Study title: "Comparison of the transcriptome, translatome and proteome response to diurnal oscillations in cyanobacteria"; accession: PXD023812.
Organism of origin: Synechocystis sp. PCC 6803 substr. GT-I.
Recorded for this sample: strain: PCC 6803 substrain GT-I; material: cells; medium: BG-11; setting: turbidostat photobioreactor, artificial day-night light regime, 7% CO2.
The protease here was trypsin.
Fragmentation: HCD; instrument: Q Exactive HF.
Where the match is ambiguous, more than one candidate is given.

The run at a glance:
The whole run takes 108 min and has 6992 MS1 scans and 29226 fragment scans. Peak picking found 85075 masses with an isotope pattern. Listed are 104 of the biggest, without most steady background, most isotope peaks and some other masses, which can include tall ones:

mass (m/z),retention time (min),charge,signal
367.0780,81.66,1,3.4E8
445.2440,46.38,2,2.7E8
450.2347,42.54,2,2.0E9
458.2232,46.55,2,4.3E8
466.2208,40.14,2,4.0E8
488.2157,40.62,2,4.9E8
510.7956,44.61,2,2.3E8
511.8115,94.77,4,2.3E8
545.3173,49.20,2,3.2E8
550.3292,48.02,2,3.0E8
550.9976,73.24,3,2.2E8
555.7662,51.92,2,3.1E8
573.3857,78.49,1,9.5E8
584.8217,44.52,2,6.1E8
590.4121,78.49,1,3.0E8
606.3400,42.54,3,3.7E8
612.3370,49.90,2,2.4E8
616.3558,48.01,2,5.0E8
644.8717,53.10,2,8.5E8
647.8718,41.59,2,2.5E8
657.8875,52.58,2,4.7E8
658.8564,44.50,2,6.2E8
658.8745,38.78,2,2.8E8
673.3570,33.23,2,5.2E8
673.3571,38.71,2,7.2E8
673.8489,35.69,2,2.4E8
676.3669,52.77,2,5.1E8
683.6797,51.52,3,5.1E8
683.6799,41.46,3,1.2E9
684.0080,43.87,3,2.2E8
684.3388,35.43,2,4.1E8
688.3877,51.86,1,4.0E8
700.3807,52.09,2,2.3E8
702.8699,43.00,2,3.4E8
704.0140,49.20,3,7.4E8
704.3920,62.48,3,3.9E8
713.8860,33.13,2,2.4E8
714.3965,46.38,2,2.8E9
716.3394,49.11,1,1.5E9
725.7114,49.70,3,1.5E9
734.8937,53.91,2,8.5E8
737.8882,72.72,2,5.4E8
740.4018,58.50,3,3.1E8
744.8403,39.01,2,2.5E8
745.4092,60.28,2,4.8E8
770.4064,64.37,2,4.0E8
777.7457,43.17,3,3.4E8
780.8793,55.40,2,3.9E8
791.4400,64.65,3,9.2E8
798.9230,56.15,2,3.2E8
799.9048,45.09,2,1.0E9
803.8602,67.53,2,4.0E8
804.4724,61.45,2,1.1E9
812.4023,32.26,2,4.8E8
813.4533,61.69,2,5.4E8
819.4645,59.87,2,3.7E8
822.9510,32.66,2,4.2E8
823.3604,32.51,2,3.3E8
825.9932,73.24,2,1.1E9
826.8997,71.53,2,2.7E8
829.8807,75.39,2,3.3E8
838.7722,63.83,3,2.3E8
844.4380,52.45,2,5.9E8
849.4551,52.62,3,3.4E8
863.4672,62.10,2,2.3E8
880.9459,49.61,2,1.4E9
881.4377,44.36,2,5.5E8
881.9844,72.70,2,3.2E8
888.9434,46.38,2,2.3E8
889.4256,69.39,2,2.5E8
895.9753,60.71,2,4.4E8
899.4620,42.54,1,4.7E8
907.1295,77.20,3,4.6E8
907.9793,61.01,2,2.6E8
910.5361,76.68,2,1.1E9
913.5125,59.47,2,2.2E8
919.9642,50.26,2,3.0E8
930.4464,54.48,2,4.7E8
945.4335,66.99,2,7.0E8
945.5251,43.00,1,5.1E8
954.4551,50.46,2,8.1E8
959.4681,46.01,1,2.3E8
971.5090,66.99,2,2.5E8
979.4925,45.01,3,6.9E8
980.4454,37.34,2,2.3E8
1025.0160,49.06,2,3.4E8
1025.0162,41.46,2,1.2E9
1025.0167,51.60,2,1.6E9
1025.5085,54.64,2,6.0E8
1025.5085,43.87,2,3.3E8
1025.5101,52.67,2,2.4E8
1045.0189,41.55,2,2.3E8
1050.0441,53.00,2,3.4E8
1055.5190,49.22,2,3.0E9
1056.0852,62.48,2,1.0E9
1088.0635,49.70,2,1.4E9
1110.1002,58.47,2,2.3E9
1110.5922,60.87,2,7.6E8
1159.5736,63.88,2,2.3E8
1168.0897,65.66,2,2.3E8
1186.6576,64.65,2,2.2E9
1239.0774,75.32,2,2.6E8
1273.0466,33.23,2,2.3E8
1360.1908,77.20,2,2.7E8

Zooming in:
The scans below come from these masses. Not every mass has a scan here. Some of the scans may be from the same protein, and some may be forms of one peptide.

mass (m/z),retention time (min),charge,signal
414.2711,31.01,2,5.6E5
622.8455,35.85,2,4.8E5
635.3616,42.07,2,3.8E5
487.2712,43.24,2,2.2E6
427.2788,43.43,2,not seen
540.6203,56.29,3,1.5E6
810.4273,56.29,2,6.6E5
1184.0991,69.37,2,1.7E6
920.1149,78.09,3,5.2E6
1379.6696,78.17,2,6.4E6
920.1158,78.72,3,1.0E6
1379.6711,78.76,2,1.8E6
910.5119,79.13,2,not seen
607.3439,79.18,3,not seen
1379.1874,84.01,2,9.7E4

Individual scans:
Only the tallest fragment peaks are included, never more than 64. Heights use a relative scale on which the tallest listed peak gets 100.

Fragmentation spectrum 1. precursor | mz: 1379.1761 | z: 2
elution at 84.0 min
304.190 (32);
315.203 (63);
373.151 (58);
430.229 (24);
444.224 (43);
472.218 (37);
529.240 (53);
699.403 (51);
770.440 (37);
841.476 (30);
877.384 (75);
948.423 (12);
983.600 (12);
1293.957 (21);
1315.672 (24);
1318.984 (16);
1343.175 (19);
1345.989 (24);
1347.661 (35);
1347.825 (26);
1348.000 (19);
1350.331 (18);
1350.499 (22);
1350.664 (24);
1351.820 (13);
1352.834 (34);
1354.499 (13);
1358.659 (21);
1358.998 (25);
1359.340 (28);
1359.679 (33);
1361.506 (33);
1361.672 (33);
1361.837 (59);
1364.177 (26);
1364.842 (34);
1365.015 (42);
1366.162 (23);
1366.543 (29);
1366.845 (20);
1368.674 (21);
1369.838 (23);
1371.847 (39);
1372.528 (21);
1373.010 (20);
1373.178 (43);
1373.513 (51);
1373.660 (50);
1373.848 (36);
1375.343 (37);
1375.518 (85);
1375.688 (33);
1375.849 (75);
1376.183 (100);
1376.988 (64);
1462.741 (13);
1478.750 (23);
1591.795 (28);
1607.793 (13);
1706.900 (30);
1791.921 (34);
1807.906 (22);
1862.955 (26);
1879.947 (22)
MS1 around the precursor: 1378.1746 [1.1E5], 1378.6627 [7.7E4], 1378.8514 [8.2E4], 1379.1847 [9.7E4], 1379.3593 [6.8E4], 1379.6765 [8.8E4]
Leading candidate: EFNVGYNAASLEYVDMLAAGIVDPAK
Match confidence: 90%
From: Chaperonin GroEL 1 (groEL1, Q05972)
Explained peaks: y3 at 315.20 | b3-H2O at 373.15 | y4 at 430.23 | b4-H2O at 472.22 | b5-H2O at 529.24 | y7 at 699.40 | y8 at 770.44 | y9 at 841.48 | b8-H2O at 877.38 | b9-H2O at 948.42 | y15 at 1591.80 | y17 at 1791.92 | y18 at 1862.96

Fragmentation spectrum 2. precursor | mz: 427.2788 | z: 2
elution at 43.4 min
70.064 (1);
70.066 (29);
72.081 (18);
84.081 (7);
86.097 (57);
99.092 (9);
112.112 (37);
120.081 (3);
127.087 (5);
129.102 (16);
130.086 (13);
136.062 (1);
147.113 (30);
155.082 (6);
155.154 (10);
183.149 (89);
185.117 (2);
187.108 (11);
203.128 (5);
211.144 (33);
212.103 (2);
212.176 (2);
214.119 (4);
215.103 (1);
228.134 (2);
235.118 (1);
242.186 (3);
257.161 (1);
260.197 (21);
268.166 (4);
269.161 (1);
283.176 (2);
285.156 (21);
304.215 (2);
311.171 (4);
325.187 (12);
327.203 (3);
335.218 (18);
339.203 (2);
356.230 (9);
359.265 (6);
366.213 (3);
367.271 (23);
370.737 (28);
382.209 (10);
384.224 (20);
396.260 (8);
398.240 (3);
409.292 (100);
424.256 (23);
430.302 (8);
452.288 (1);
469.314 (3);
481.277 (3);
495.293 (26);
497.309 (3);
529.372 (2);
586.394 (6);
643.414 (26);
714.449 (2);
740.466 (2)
Leading candidate: [+26.0157]-LAGGVAVIK
Match confidence: 90%
From: Chaperonin GroEL 1 (groEL1, Q05972) (or a close relative)
Explained peaks: immonium V at 72.08 | immonium K-NH3 at 84.08 | immonium L/I at 86.10 | a1 at 112.11 | y1-H2O at 129.10 | y1-NH3 at 130.09 | y1 at 147.11 | a2 at 183.15 | b2 at 211.14 | int. GGV at 214.12 | int. GVA at 228.13 | y2-H2O at 242.19 | y2 at 260.20 | b3 at 268.17 | int. AGGV at 285.16 | b4 at 325.19 | int. GVAV at 327.20 | y3 at 359.27 | a5 at 396.26 | b5 at 424.26 | y4 at 430.30 | b6 at 495.29 | y5 at 529.37 | y6 at 586.39 | y7 at 643.41 | y8 at 714.45

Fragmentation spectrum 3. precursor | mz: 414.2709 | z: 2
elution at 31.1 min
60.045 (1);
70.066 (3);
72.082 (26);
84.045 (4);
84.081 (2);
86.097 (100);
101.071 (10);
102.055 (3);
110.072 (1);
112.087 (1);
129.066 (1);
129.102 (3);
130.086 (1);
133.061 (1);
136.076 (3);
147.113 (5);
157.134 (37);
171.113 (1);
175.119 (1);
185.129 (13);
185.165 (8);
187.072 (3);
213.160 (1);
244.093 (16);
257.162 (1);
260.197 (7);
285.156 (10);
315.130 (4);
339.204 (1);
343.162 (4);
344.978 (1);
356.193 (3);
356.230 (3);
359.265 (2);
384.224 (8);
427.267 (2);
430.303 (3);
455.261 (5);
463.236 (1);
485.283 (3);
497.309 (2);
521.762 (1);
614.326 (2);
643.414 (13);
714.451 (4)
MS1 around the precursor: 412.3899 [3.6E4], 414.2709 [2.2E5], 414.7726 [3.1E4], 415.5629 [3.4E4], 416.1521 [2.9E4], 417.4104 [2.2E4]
Against scan 2, the neutral mass is about 26.02 Da lighter. Recurring here: scan 2's y1, y2, y3, y4, y7 and y8. Shifted by that mass: scan 2's b2 to 185.13.
Leading candidate: LAGGVAVIK
Match confidence: 99%
From: Chaperonin GroEL 1 (groEL1, Q05972) (or a close relative)
Explained peaks: immonium V at 72.08 | immonium K-NH3 at 84.08 | immonium L/I at 86.10 | int. AG-CO at 101.07 | int. AG at 129.07 | y1-H2O at 129.10 | y1-NH3 at 130.09 | y1 at 147.11 | a2 at 157.13 | int. VA at 171.11 | b2 at 185.13 | int. VI-CO at 185.17 | int. VI at 213.16 | y2 at 260.20 | int. AGGV at 285.16 | y3 at 359.27 | y4 at 430.30 | y7 at 643.41 | y8 at 714.45

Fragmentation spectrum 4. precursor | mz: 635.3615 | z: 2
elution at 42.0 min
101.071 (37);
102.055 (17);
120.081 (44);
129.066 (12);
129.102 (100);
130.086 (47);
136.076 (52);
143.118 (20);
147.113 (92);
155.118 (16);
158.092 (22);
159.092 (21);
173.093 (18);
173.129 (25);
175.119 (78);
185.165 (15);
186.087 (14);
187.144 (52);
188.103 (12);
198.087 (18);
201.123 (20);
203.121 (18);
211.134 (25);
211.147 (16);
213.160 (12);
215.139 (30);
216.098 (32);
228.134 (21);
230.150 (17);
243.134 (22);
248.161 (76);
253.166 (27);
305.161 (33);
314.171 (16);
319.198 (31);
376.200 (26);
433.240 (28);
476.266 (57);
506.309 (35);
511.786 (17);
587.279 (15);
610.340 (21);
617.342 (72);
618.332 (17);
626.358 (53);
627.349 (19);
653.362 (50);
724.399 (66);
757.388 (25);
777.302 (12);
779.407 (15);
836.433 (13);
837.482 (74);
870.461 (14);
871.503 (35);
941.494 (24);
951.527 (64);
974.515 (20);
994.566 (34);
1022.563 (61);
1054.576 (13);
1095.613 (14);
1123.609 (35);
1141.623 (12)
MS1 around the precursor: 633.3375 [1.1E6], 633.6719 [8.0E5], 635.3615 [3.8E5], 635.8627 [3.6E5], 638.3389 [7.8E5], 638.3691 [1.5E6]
Leading candidate: [+26.0157]-LRIEDALNATK
Match confidence: 35%
Runners-up: [+26.0157]-LRLEDAINATK - 35%
These differ only by I and L, which have the same mass.
From: Chaperonin GroEL 1 (groEL1, Q05972) (or a close relative), if the peptide is right
Explained peaks (best match): immonium E at 102.06 | y1-H2O at 129.10 | y1-NH3 at 130.09 | y1 at 147.11 | y2-H2O at 230.15 | y2 at 248.16 | y3 at 319.20 | y4 at 433.24 | b8 2+ at 476.27 | b9 2+ at 511.79 | precursor-H2O 2+ at 626.36 | b5 at 653.36 | b6 at 724.40 | b7 at 837.48 | b8 at 951.53 | y9 at 974.52 | a9 at 994.57 | b9 at 1022.56 | a10 at 1095.61 | b10 at 1123.61

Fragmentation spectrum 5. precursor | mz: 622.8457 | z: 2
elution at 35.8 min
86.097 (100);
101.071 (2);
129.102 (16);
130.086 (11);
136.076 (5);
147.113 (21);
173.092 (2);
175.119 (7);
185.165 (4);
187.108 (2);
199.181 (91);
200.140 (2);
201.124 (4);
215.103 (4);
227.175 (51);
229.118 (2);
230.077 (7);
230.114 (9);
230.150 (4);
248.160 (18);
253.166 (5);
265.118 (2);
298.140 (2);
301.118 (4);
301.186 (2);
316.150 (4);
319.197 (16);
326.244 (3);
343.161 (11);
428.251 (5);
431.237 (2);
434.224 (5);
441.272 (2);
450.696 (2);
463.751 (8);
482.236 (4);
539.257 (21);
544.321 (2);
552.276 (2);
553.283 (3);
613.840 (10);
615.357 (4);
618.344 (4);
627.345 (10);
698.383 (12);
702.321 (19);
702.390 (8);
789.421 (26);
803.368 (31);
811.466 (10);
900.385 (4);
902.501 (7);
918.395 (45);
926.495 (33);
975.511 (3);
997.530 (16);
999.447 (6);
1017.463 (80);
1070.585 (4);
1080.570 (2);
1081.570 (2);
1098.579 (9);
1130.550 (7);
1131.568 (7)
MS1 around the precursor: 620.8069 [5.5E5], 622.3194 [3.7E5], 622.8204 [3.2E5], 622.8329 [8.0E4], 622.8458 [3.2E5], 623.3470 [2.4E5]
Leading candidate: LRIEDALN[+0.9840]ATK
Match confidence: 50%
Runners-up: LRLEDAIN[+0.9840]ATK - 50%
These differ only by I and L, which have the same mass.
From: Chaperonin GroEL 1 (groEL1, Q05972) (or a close relative)
Explained peaks (best match): immonium L/I at 86.10 | y1-H2O at 129.10 | y1-NH3 at 130.09 | y1 at 147.11 | y2-H2O at 230.15 | y2 at 248.16 | b2-NH3 at 253.17 | y3-H2O at 301.19 | y3 at 319.20 | y4 at 434.22 | b8 2+ at 463.75 | precursor-H2O 2+ at 613.84 | y6 at 618.34 | b5 at 627.35 | b6 at 698.38 | b7 at 811.47 | b8 at 926.50 | b9 at 997.53 | a10 at 1070.59 | b10-H2O at 1080.57 | b10-H2O iso1 at 1081.57 | b10 at 1098.58

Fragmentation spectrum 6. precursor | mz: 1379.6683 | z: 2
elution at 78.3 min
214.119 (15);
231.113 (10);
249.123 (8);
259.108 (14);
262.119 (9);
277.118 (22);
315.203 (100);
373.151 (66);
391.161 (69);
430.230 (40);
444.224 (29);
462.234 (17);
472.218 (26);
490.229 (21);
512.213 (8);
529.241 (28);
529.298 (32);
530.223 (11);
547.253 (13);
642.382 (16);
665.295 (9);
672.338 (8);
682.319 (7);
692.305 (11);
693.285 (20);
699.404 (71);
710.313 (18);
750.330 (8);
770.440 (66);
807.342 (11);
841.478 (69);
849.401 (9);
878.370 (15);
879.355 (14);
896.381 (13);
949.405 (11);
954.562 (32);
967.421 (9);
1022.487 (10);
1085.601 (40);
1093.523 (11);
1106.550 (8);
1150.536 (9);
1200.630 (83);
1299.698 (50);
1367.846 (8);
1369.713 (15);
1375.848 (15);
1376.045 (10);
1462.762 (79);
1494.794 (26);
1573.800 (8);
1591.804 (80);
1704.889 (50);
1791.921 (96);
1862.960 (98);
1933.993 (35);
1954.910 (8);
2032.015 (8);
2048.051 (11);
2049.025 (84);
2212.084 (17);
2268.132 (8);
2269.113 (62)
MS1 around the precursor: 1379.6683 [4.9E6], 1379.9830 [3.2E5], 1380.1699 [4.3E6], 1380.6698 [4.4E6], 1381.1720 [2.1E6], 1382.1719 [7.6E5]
Relative to scan 1, this peptide measures about 0.98 Da heavier. The peaks in common include scan 1's y3, y4, y7, y8, y9, y15, y17 and y18.
Leading candidate: EFNVGYN[+0.9840]AASLEYVDMLAAGIVDPAK
Match confidence: 98%
From: Chaperonin GroEL 1 (groEL1, Q05972)
Explained peaks: int. NV at 214.12 | a2 at 249.12 | b2-H2O at 259.11 | int. FN at 262.12 | b2 at 277.12 | y3 at 315.20 | b3-H2O at 373.15 | b3 at 391.16 | y4 at 430.23 | a4 at 462.23 | b4-H2O at 472.22 | b4 at 490.23 | b5-H2O at 529.24 | y5 at 529.30 | b5-NH3 at 530.22 | b5 at 547.25 | y6 at 642.38 | a6 at 682.32 | b6-H2O at 692.31 | b6-NH3 at 693.29 | y7 at 699.40 | b6 at 710.31 | y8 at 770.44 | y9 at 841.48 | b8-H2O at 878.37 | b8-NH3 at 879.36 | b8 at 896.38 | b9-H2O at 949.41 | y10 at 954.56 | b9 at 967.42 | y11 at 1085.60 | y21 2+ at 1106.55 | y12 at 1200.63 | y13 at 1299.70 | y14 at 1462.76 | y15-H2O at 1573.80 | y15 at 1591.80 | y16 at 1704.89 | y17 at 1791.92 | y18 at 1862.96 | y19 at 1933.99 | y20 at 2049.03 | y21 at 2212.08 | y22 at 2269.11

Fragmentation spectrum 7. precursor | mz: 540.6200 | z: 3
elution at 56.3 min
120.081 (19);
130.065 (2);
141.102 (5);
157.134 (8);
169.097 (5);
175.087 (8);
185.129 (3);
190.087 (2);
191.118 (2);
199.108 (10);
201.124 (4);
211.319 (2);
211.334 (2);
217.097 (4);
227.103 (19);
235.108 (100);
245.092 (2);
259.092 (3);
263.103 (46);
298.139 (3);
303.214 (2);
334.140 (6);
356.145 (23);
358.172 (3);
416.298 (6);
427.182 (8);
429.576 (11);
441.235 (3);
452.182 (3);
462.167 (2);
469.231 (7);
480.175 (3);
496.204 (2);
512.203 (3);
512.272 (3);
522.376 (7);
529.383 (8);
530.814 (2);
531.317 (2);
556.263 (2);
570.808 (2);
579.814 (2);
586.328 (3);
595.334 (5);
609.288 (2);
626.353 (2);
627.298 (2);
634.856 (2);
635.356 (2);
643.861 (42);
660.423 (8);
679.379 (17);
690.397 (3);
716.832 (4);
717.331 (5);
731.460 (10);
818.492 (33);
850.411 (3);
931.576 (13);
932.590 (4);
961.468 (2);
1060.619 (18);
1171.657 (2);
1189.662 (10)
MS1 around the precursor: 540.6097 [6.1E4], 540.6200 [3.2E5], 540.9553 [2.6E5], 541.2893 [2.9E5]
Leading candidate: DFAPEEISAMILRK
Match confidence: 99%
From: Chaperone protein dnaK3 (dnaK3, P73098)
Explained peaks: immonium F at 120.08 | int. AP-CO at 141.10 | int. AP at 169.10 | int. PE-CO at 199.11 | int. IS at 201.12 | int. PE at 227.10 | a2 at 235.11 | b2-H2O at 245.09 | int. EE at 259.09 | b2 at 263.10 | int. APE at 298.14 | y2 at 303.21 | b3 at 334.14 | int. PEE at 356.15 | y3 at 416.30 | int. APEE at 427.18 | y11 3+ at 429.58 | int. PEEI at 469.23 | y4 at 529.38 | y9 2+ at 530.81 | y9 2+ iso1 at 531.32 | int. PEEIS at 556.26 | y10-H2O 2+ at 586.33 | y10 2+ at 595.33 | int. PEEISA at 627.30 | y11-H2O 2+ at 634.86 | y11-H2O 2+ iso1 at 635.36 | y11 2+ at 643.86 | y5 at 660.42 | y12 2+ at 679.38 | y6 at 731.46 | y7 at 818.49 | y8 at 931.58 | y9 at 1060.62 | y10-H2O at 1171.66 | y10 at 1189.66

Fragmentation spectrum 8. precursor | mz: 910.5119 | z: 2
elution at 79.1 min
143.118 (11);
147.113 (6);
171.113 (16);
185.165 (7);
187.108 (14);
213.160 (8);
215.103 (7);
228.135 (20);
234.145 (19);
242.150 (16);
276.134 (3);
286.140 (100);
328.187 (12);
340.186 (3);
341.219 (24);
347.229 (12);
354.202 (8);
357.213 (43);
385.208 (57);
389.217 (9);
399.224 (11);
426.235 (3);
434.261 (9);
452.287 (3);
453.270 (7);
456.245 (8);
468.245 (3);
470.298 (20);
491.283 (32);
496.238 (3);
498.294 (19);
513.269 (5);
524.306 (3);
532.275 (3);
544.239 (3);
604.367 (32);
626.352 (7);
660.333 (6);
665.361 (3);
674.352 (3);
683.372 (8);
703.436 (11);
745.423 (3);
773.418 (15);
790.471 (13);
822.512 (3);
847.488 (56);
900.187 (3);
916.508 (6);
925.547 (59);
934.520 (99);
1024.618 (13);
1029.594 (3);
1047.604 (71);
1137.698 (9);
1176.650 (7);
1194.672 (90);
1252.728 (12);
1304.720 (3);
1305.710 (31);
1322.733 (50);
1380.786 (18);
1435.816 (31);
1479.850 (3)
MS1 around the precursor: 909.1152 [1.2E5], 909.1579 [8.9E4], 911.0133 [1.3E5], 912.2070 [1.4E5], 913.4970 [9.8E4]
Leading candidate: GLDVLQFLSGSVLGSLSK
Match confidence: 99%
From: ATP-dependent 6-phosphofructokinase 2 (pfkA2, Q55988)
Explained peaks: a2 at 143.12 | y1 at 147.11 | b2 at 171.11 | int. VL-CO at 185.17 | int. SV at 187.11 | int. VL at 213.16 | int. DV at 215.10 | y2 at 234.15 | int. LQ at 242.15 | int. QF at 276.13 | b3 at 286.14 | int. LDV at 328.19 | int. VLQ at 341.22 | y3 at 347.23 | a4 at 357.21 | b4 at 385.21 | int. LQF at 389.22 | y4 at 434.26 | int. DVLQ at 456.25 | a5 at 470.30 | y5 at 491.28 | b5 at 498.29 | y11 2+ at 524.31 | y6 at 604.37 | b6 at 626.35 | y7 at 703.44 | a7 at 745.42 | b7 at 773.42 | y8 at 790.47 | y9 at 847.49 | y10-H2O at 916.51 | y10 at 934.52 | y11-H2O at 1029.59 | y11 at 1047.60 | y12 at 1194.67 | y13-H2O at 1304.72 | y13-NH3 at 1305.71 | y13 at 1322.73 | y14 at 1435.82

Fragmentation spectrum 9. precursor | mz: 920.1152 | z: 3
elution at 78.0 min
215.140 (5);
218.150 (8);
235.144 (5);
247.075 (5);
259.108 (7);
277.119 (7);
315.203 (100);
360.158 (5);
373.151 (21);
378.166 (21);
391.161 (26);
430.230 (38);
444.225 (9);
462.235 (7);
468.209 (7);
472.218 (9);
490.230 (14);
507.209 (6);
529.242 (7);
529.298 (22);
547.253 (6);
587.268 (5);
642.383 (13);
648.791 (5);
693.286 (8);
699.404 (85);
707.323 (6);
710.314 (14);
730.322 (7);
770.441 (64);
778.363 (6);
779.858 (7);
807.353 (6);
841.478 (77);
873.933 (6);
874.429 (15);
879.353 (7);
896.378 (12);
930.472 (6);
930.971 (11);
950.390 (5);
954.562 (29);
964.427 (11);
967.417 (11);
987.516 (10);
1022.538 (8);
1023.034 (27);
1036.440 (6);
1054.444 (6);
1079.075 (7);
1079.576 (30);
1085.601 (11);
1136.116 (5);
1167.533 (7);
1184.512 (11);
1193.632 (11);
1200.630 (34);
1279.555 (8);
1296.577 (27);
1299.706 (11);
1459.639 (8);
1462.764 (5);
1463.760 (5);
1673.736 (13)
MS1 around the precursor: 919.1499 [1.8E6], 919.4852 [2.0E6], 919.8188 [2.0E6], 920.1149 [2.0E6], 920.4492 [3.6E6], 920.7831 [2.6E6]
Same neutral mass as scan 6, in a different charge state and at about the same time. Recurring here: that scan's y7, y8, y9, y10, y11, y12, y13 and y14.
Leading candidate: EFNVGYN[+0.9840]AASLEYVDMLAAGIVDPAK
Match confidence: 90%
From: Chaperonin GroEL 1 (groEL1, Q05972)
Explained peaks: y2 at 218.15 | int. DM at 247.08 | b2-H2O at 259.11 | b2 at 277.12 | y3 at 315.20 | int. DML at 360.16 | b3-H2O at 373.15 | int. YVD at 378.17 | b3 at 391.16 | y4 at 430.23 | a4 at 462.24 | b4-H2O at 472.22 | b4 at 490.23 | int. EYVD at 507.21 | b5-H2O at 529.24 | y5 at 529.30 | b5 at 547.25 | y6 at 642.38 | b6-NH3 at 693.29 | y7 at 699.40 | b6 at 710.31 | y8 at 770.44 | y9 at 841.48 | b8-NH3 at 879.35 | b8 at 896.38 | b9-NH3 at 950.39 | y10 at 954.56 | b9 at 967.42 | b10-H2O at 1036.44 | b10 at 1054.44 | y11 at 1085.60 | b11 at 1167.53 | y12 at 1200.63 | b12-NH3 at 1279.56 | b12 at 1296.58 | y13 at 1299.71 | b13 at 1459.64 | y14 at 1462.76 | y14 iso1 at 1463.76 | b15 at 1673.74

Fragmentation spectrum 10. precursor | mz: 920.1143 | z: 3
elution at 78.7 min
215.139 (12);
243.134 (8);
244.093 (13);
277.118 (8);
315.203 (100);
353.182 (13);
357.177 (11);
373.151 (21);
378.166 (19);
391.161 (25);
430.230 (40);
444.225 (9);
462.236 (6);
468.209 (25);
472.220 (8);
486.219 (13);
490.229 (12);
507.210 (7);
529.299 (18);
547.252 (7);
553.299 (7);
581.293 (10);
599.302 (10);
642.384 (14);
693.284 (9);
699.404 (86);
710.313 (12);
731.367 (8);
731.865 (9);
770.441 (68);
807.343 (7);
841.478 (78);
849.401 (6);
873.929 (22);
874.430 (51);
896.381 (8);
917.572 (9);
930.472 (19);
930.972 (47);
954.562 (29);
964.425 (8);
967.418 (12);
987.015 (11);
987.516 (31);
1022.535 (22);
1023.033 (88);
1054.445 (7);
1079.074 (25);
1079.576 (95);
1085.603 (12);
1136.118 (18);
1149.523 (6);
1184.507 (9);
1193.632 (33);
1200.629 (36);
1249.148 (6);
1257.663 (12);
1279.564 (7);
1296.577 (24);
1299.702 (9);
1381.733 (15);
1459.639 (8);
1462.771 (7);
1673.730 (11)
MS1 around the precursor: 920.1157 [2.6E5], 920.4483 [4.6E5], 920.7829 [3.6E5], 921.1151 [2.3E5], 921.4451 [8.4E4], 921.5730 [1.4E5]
The same neutral mass as scan 6, at another charge and at about the same time. Shared peaks include scan 6's y7, y8, y9, y10, y11, y12, y13 and y14.
Leading candidate: EFNVGYN[+0.9840]AASLEYVDMLAAGIVDPAK
Match confidence: 95%
From: Chaperonin GroEL 1 (groEL1, Q05972)
Explained peaks: int. LE-CO at 215.14 | int. LE at 243.13 | b2 at 277.12 | y3 at 315.20 | b3-H2O at 373.15 | int. YVD at 378.17 | b3 at 391.16 | y4 at 430.23 | a4 at 462.24 | b4-H2O at 472.22 | b4 at 490.23 | int. EYVD at 507.21 | y5 at 529.30 | b5 at 547.25 | y6 at 642.38 | b6-NH3 at 693.28 | y7 at 699.40 | b6 at 710.31 | y8 at 770.44 | y9 at 841.48 | b8 at 896.38 | y10 at 954.56 | b9 at 967.42 | b10 at 1054.45 | y11 at 1085.60 | b11-H2O at 1149.52 | y12 at 1200.63 | b12 at 1296.58 | y13 at 1299.70 | b13 at 1459.64 | y14 at 1462.77 | b15 at 1673.73

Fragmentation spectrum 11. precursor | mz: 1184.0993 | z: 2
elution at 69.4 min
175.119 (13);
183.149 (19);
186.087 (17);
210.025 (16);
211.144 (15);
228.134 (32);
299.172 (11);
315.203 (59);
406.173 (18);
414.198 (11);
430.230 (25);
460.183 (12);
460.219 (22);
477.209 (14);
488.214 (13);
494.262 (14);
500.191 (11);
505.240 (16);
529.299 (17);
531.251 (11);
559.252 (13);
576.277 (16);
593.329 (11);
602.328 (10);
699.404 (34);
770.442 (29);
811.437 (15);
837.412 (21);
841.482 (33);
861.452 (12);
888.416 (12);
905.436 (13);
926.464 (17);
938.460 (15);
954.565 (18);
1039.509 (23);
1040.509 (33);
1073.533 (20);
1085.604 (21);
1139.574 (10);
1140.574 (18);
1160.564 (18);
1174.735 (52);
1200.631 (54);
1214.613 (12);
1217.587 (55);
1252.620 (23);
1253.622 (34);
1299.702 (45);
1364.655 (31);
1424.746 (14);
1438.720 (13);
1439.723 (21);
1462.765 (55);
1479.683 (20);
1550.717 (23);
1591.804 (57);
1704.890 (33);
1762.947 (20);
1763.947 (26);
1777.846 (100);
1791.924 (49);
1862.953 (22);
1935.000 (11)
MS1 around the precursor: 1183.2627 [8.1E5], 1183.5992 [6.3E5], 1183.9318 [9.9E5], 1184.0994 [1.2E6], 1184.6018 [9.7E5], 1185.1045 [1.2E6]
Relative to scan 1, the neutral mass is about 390.15 Da lighter. The peaks in common include scan 1's y3, y4, y7, y8, y9, y15, y17 and y18.
Leading candidate: VGYNAASLEYVDMLAAGIVDPAK
Match confidence: 99%
From: Chaperonin GroEL 1 (groEL1, Q05972)
Explained peaks: int. NA at 186.09 | y3 at 315.20 | int. GYNA at 406.17 | y4 at 430.23 | b5-NH3 at 488.21 | b5 at 505.24 | y5 at 529.30 | b6-NH3 at 559.25 | b6 at 576.28 | y7 at 699.40 | y8 at 770.44 | y9 at 841.48 | b9-NH3 at 888.42 | b9 at 905.44 | y10 at 954.57 | y11 at 1085.60 | y12 at 1200.63 | y13 at 1299.70 | y14 at 1462.77 | y15 at 1591.80 | y16 at 1704.89 | y17 at 1791.92 | y18 at 1862.95

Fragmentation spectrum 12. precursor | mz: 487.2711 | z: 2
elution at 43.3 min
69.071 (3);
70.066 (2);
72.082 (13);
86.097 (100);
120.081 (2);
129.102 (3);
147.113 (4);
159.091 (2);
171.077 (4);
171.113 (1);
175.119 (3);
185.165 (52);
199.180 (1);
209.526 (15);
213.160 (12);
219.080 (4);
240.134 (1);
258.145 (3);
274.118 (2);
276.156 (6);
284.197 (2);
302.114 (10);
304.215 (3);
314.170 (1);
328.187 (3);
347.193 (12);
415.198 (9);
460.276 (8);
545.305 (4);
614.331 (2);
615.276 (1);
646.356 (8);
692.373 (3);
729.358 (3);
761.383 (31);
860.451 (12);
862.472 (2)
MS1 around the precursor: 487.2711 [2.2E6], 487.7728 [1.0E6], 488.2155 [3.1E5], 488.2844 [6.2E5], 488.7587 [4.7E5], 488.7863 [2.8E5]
Leading candidate: IVDWLAEK
Match confidence: 99%
From: Chaperone protein dnaK3 (dnaK3, P73098)
Explained peaks: immonium V at 72.08 | immonium L/I at 86.10 | y1-H2O at 129.10 | y1 at 147.11 | immonium W at 159.09 | a2 at 185.17 | b2 at 213.16 | y2-H2O at 258.15 | int. DW-CO at 274.12 | y2 at 276.16 | int. DW at 302.11 | int. LAE at 314.17 | b3 at 328.19 | y3 at 347.19 | int. DWL at 415.20 | y4 at 460.28 | y5 at 646.36 | y6 at 761.38 | y7 at 860.45

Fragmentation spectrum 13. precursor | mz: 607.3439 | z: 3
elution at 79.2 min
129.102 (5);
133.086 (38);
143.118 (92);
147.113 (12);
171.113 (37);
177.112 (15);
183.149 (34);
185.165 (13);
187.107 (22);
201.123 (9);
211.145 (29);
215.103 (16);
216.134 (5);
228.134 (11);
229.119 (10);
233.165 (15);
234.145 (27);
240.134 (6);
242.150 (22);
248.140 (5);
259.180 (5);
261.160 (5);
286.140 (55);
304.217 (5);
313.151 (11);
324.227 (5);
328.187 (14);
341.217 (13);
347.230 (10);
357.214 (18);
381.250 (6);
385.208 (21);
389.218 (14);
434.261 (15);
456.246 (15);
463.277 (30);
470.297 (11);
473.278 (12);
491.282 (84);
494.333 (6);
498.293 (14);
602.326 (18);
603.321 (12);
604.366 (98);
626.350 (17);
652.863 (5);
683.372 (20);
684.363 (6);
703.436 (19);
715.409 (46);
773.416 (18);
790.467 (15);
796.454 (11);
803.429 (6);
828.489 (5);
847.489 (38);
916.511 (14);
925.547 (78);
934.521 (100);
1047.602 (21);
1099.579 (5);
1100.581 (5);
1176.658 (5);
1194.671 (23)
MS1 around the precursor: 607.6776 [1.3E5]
Same neutral mass as scan 8, at another charge and at about the same time. Recurring here: that scan's y5, y6, y7, y8, y9, y10, y11 and y12.
Leading candidate: GLDVLQFLSGSVLGSLSK
Match confidence: 99%
From: ATP-dependent 6-phosphofructokinase 2 (pfkA2, Q55988)
Explained peaks: y1-H2O at 129.10 | a2 at 143.12 | y1 at 147.11 | b2 at 171.11 | int. SV at 187.11 | int. LS at 201.12 | int. DV at 215.10 | y2-H2O at 216.13 | int. LD at 229.12 | int. FL-CO at 233.17 | y2 at 234.15 | int. LQ at 242.15 | int. FL at 261.16 | b3 at 286.14 | int. LDV at 328.19 | int. VLQ at 341.22 | y3 at 347.23 | a4 at 357.21 | b4 at 385.21 | int. LQF at 389.22 | y4 at 434.26 | int. DVLQ at 456.25 | a5 at 470.30 | y5 at 491.28 | b5 at 498.29 | y6 at 604.37 | b6 at 626.35 | y13-H2O 2+ at 652.86 | y7 at 703.44 | b7 at 773.42 | y8 at 790.47 | y9 at 847.49 | y10-H2O at 916.51 | y10 at 934.52 | y11 at 1047.60 | b11-H2O at 1099.58 | b11-H2O iso1 at 1100.58 | y12-H2O at 1176.66 | y12 at 1194.67

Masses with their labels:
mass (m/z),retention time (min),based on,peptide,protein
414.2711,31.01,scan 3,LAGGVAVIK,groEL1 (or a close relative)
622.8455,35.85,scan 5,LRIEDALN[+0.9840]ATK (I or L uncertain),groEL1 (or a close relative)
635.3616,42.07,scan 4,[+26.0157]-LRIEDALNATK (only a guess),"groEL1 (or a close relative), if the peptide is right"
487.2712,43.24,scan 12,IVDWLAEK,dnaK3
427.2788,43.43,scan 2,[+26.0157]-LAGGVAVIK,groEL1 (or a close relative)
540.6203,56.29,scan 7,DFAPEEISAMILRK,dnaK3
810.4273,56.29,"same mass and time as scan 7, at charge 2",DFAPEEISAMILRK,dnaK3
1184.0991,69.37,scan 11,VGYNAASLEYVDMLAAGIVDPAK,groEL1
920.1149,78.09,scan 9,EFNVGYN[+0.9840]AASLEYVDMLAAGIVDPAK,groEL1
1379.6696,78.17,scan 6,EFNVGYN[+0.9840]AASLEYVDMLAAGIVDPAK,groEL1
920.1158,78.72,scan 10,EFNVGYN[+0.9840]AASLEYVDMLAAGIVDPAK,groEL1
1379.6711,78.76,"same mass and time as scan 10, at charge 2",EFNVGYN[+0.9840]AASLEYVDMLAAGIVDPAK,groEL1
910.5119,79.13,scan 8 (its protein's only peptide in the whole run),GLDVLQFLSGSVLGSLSK,pfkA2 (rests on one peptide)
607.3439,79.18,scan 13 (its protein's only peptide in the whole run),GLDVLQFLSGSVLGSLSK,pfkA2 (rests on one peptide)
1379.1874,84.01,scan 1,EFNVGYNAASLEYVDMLAAGIVDPAK,groEL1

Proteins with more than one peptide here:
- Scans 1, 2, 3, 5, 6, 9, 10 and 11: 4 peptides of Chaperonin GroEL 1 (groEL1, Q05972). These scans cover residues 370-378, 392-402 and 473-498 of its 541 residues. 2 of the peptides could also come from a close relative. Scan 4 may belong here too.
- Scans 7 and 12: 2 peptides of Chaperone protein dnaK3 (dnaK3, P73098). These scans cover residues 109-122 and 231-238 of its 771 residues.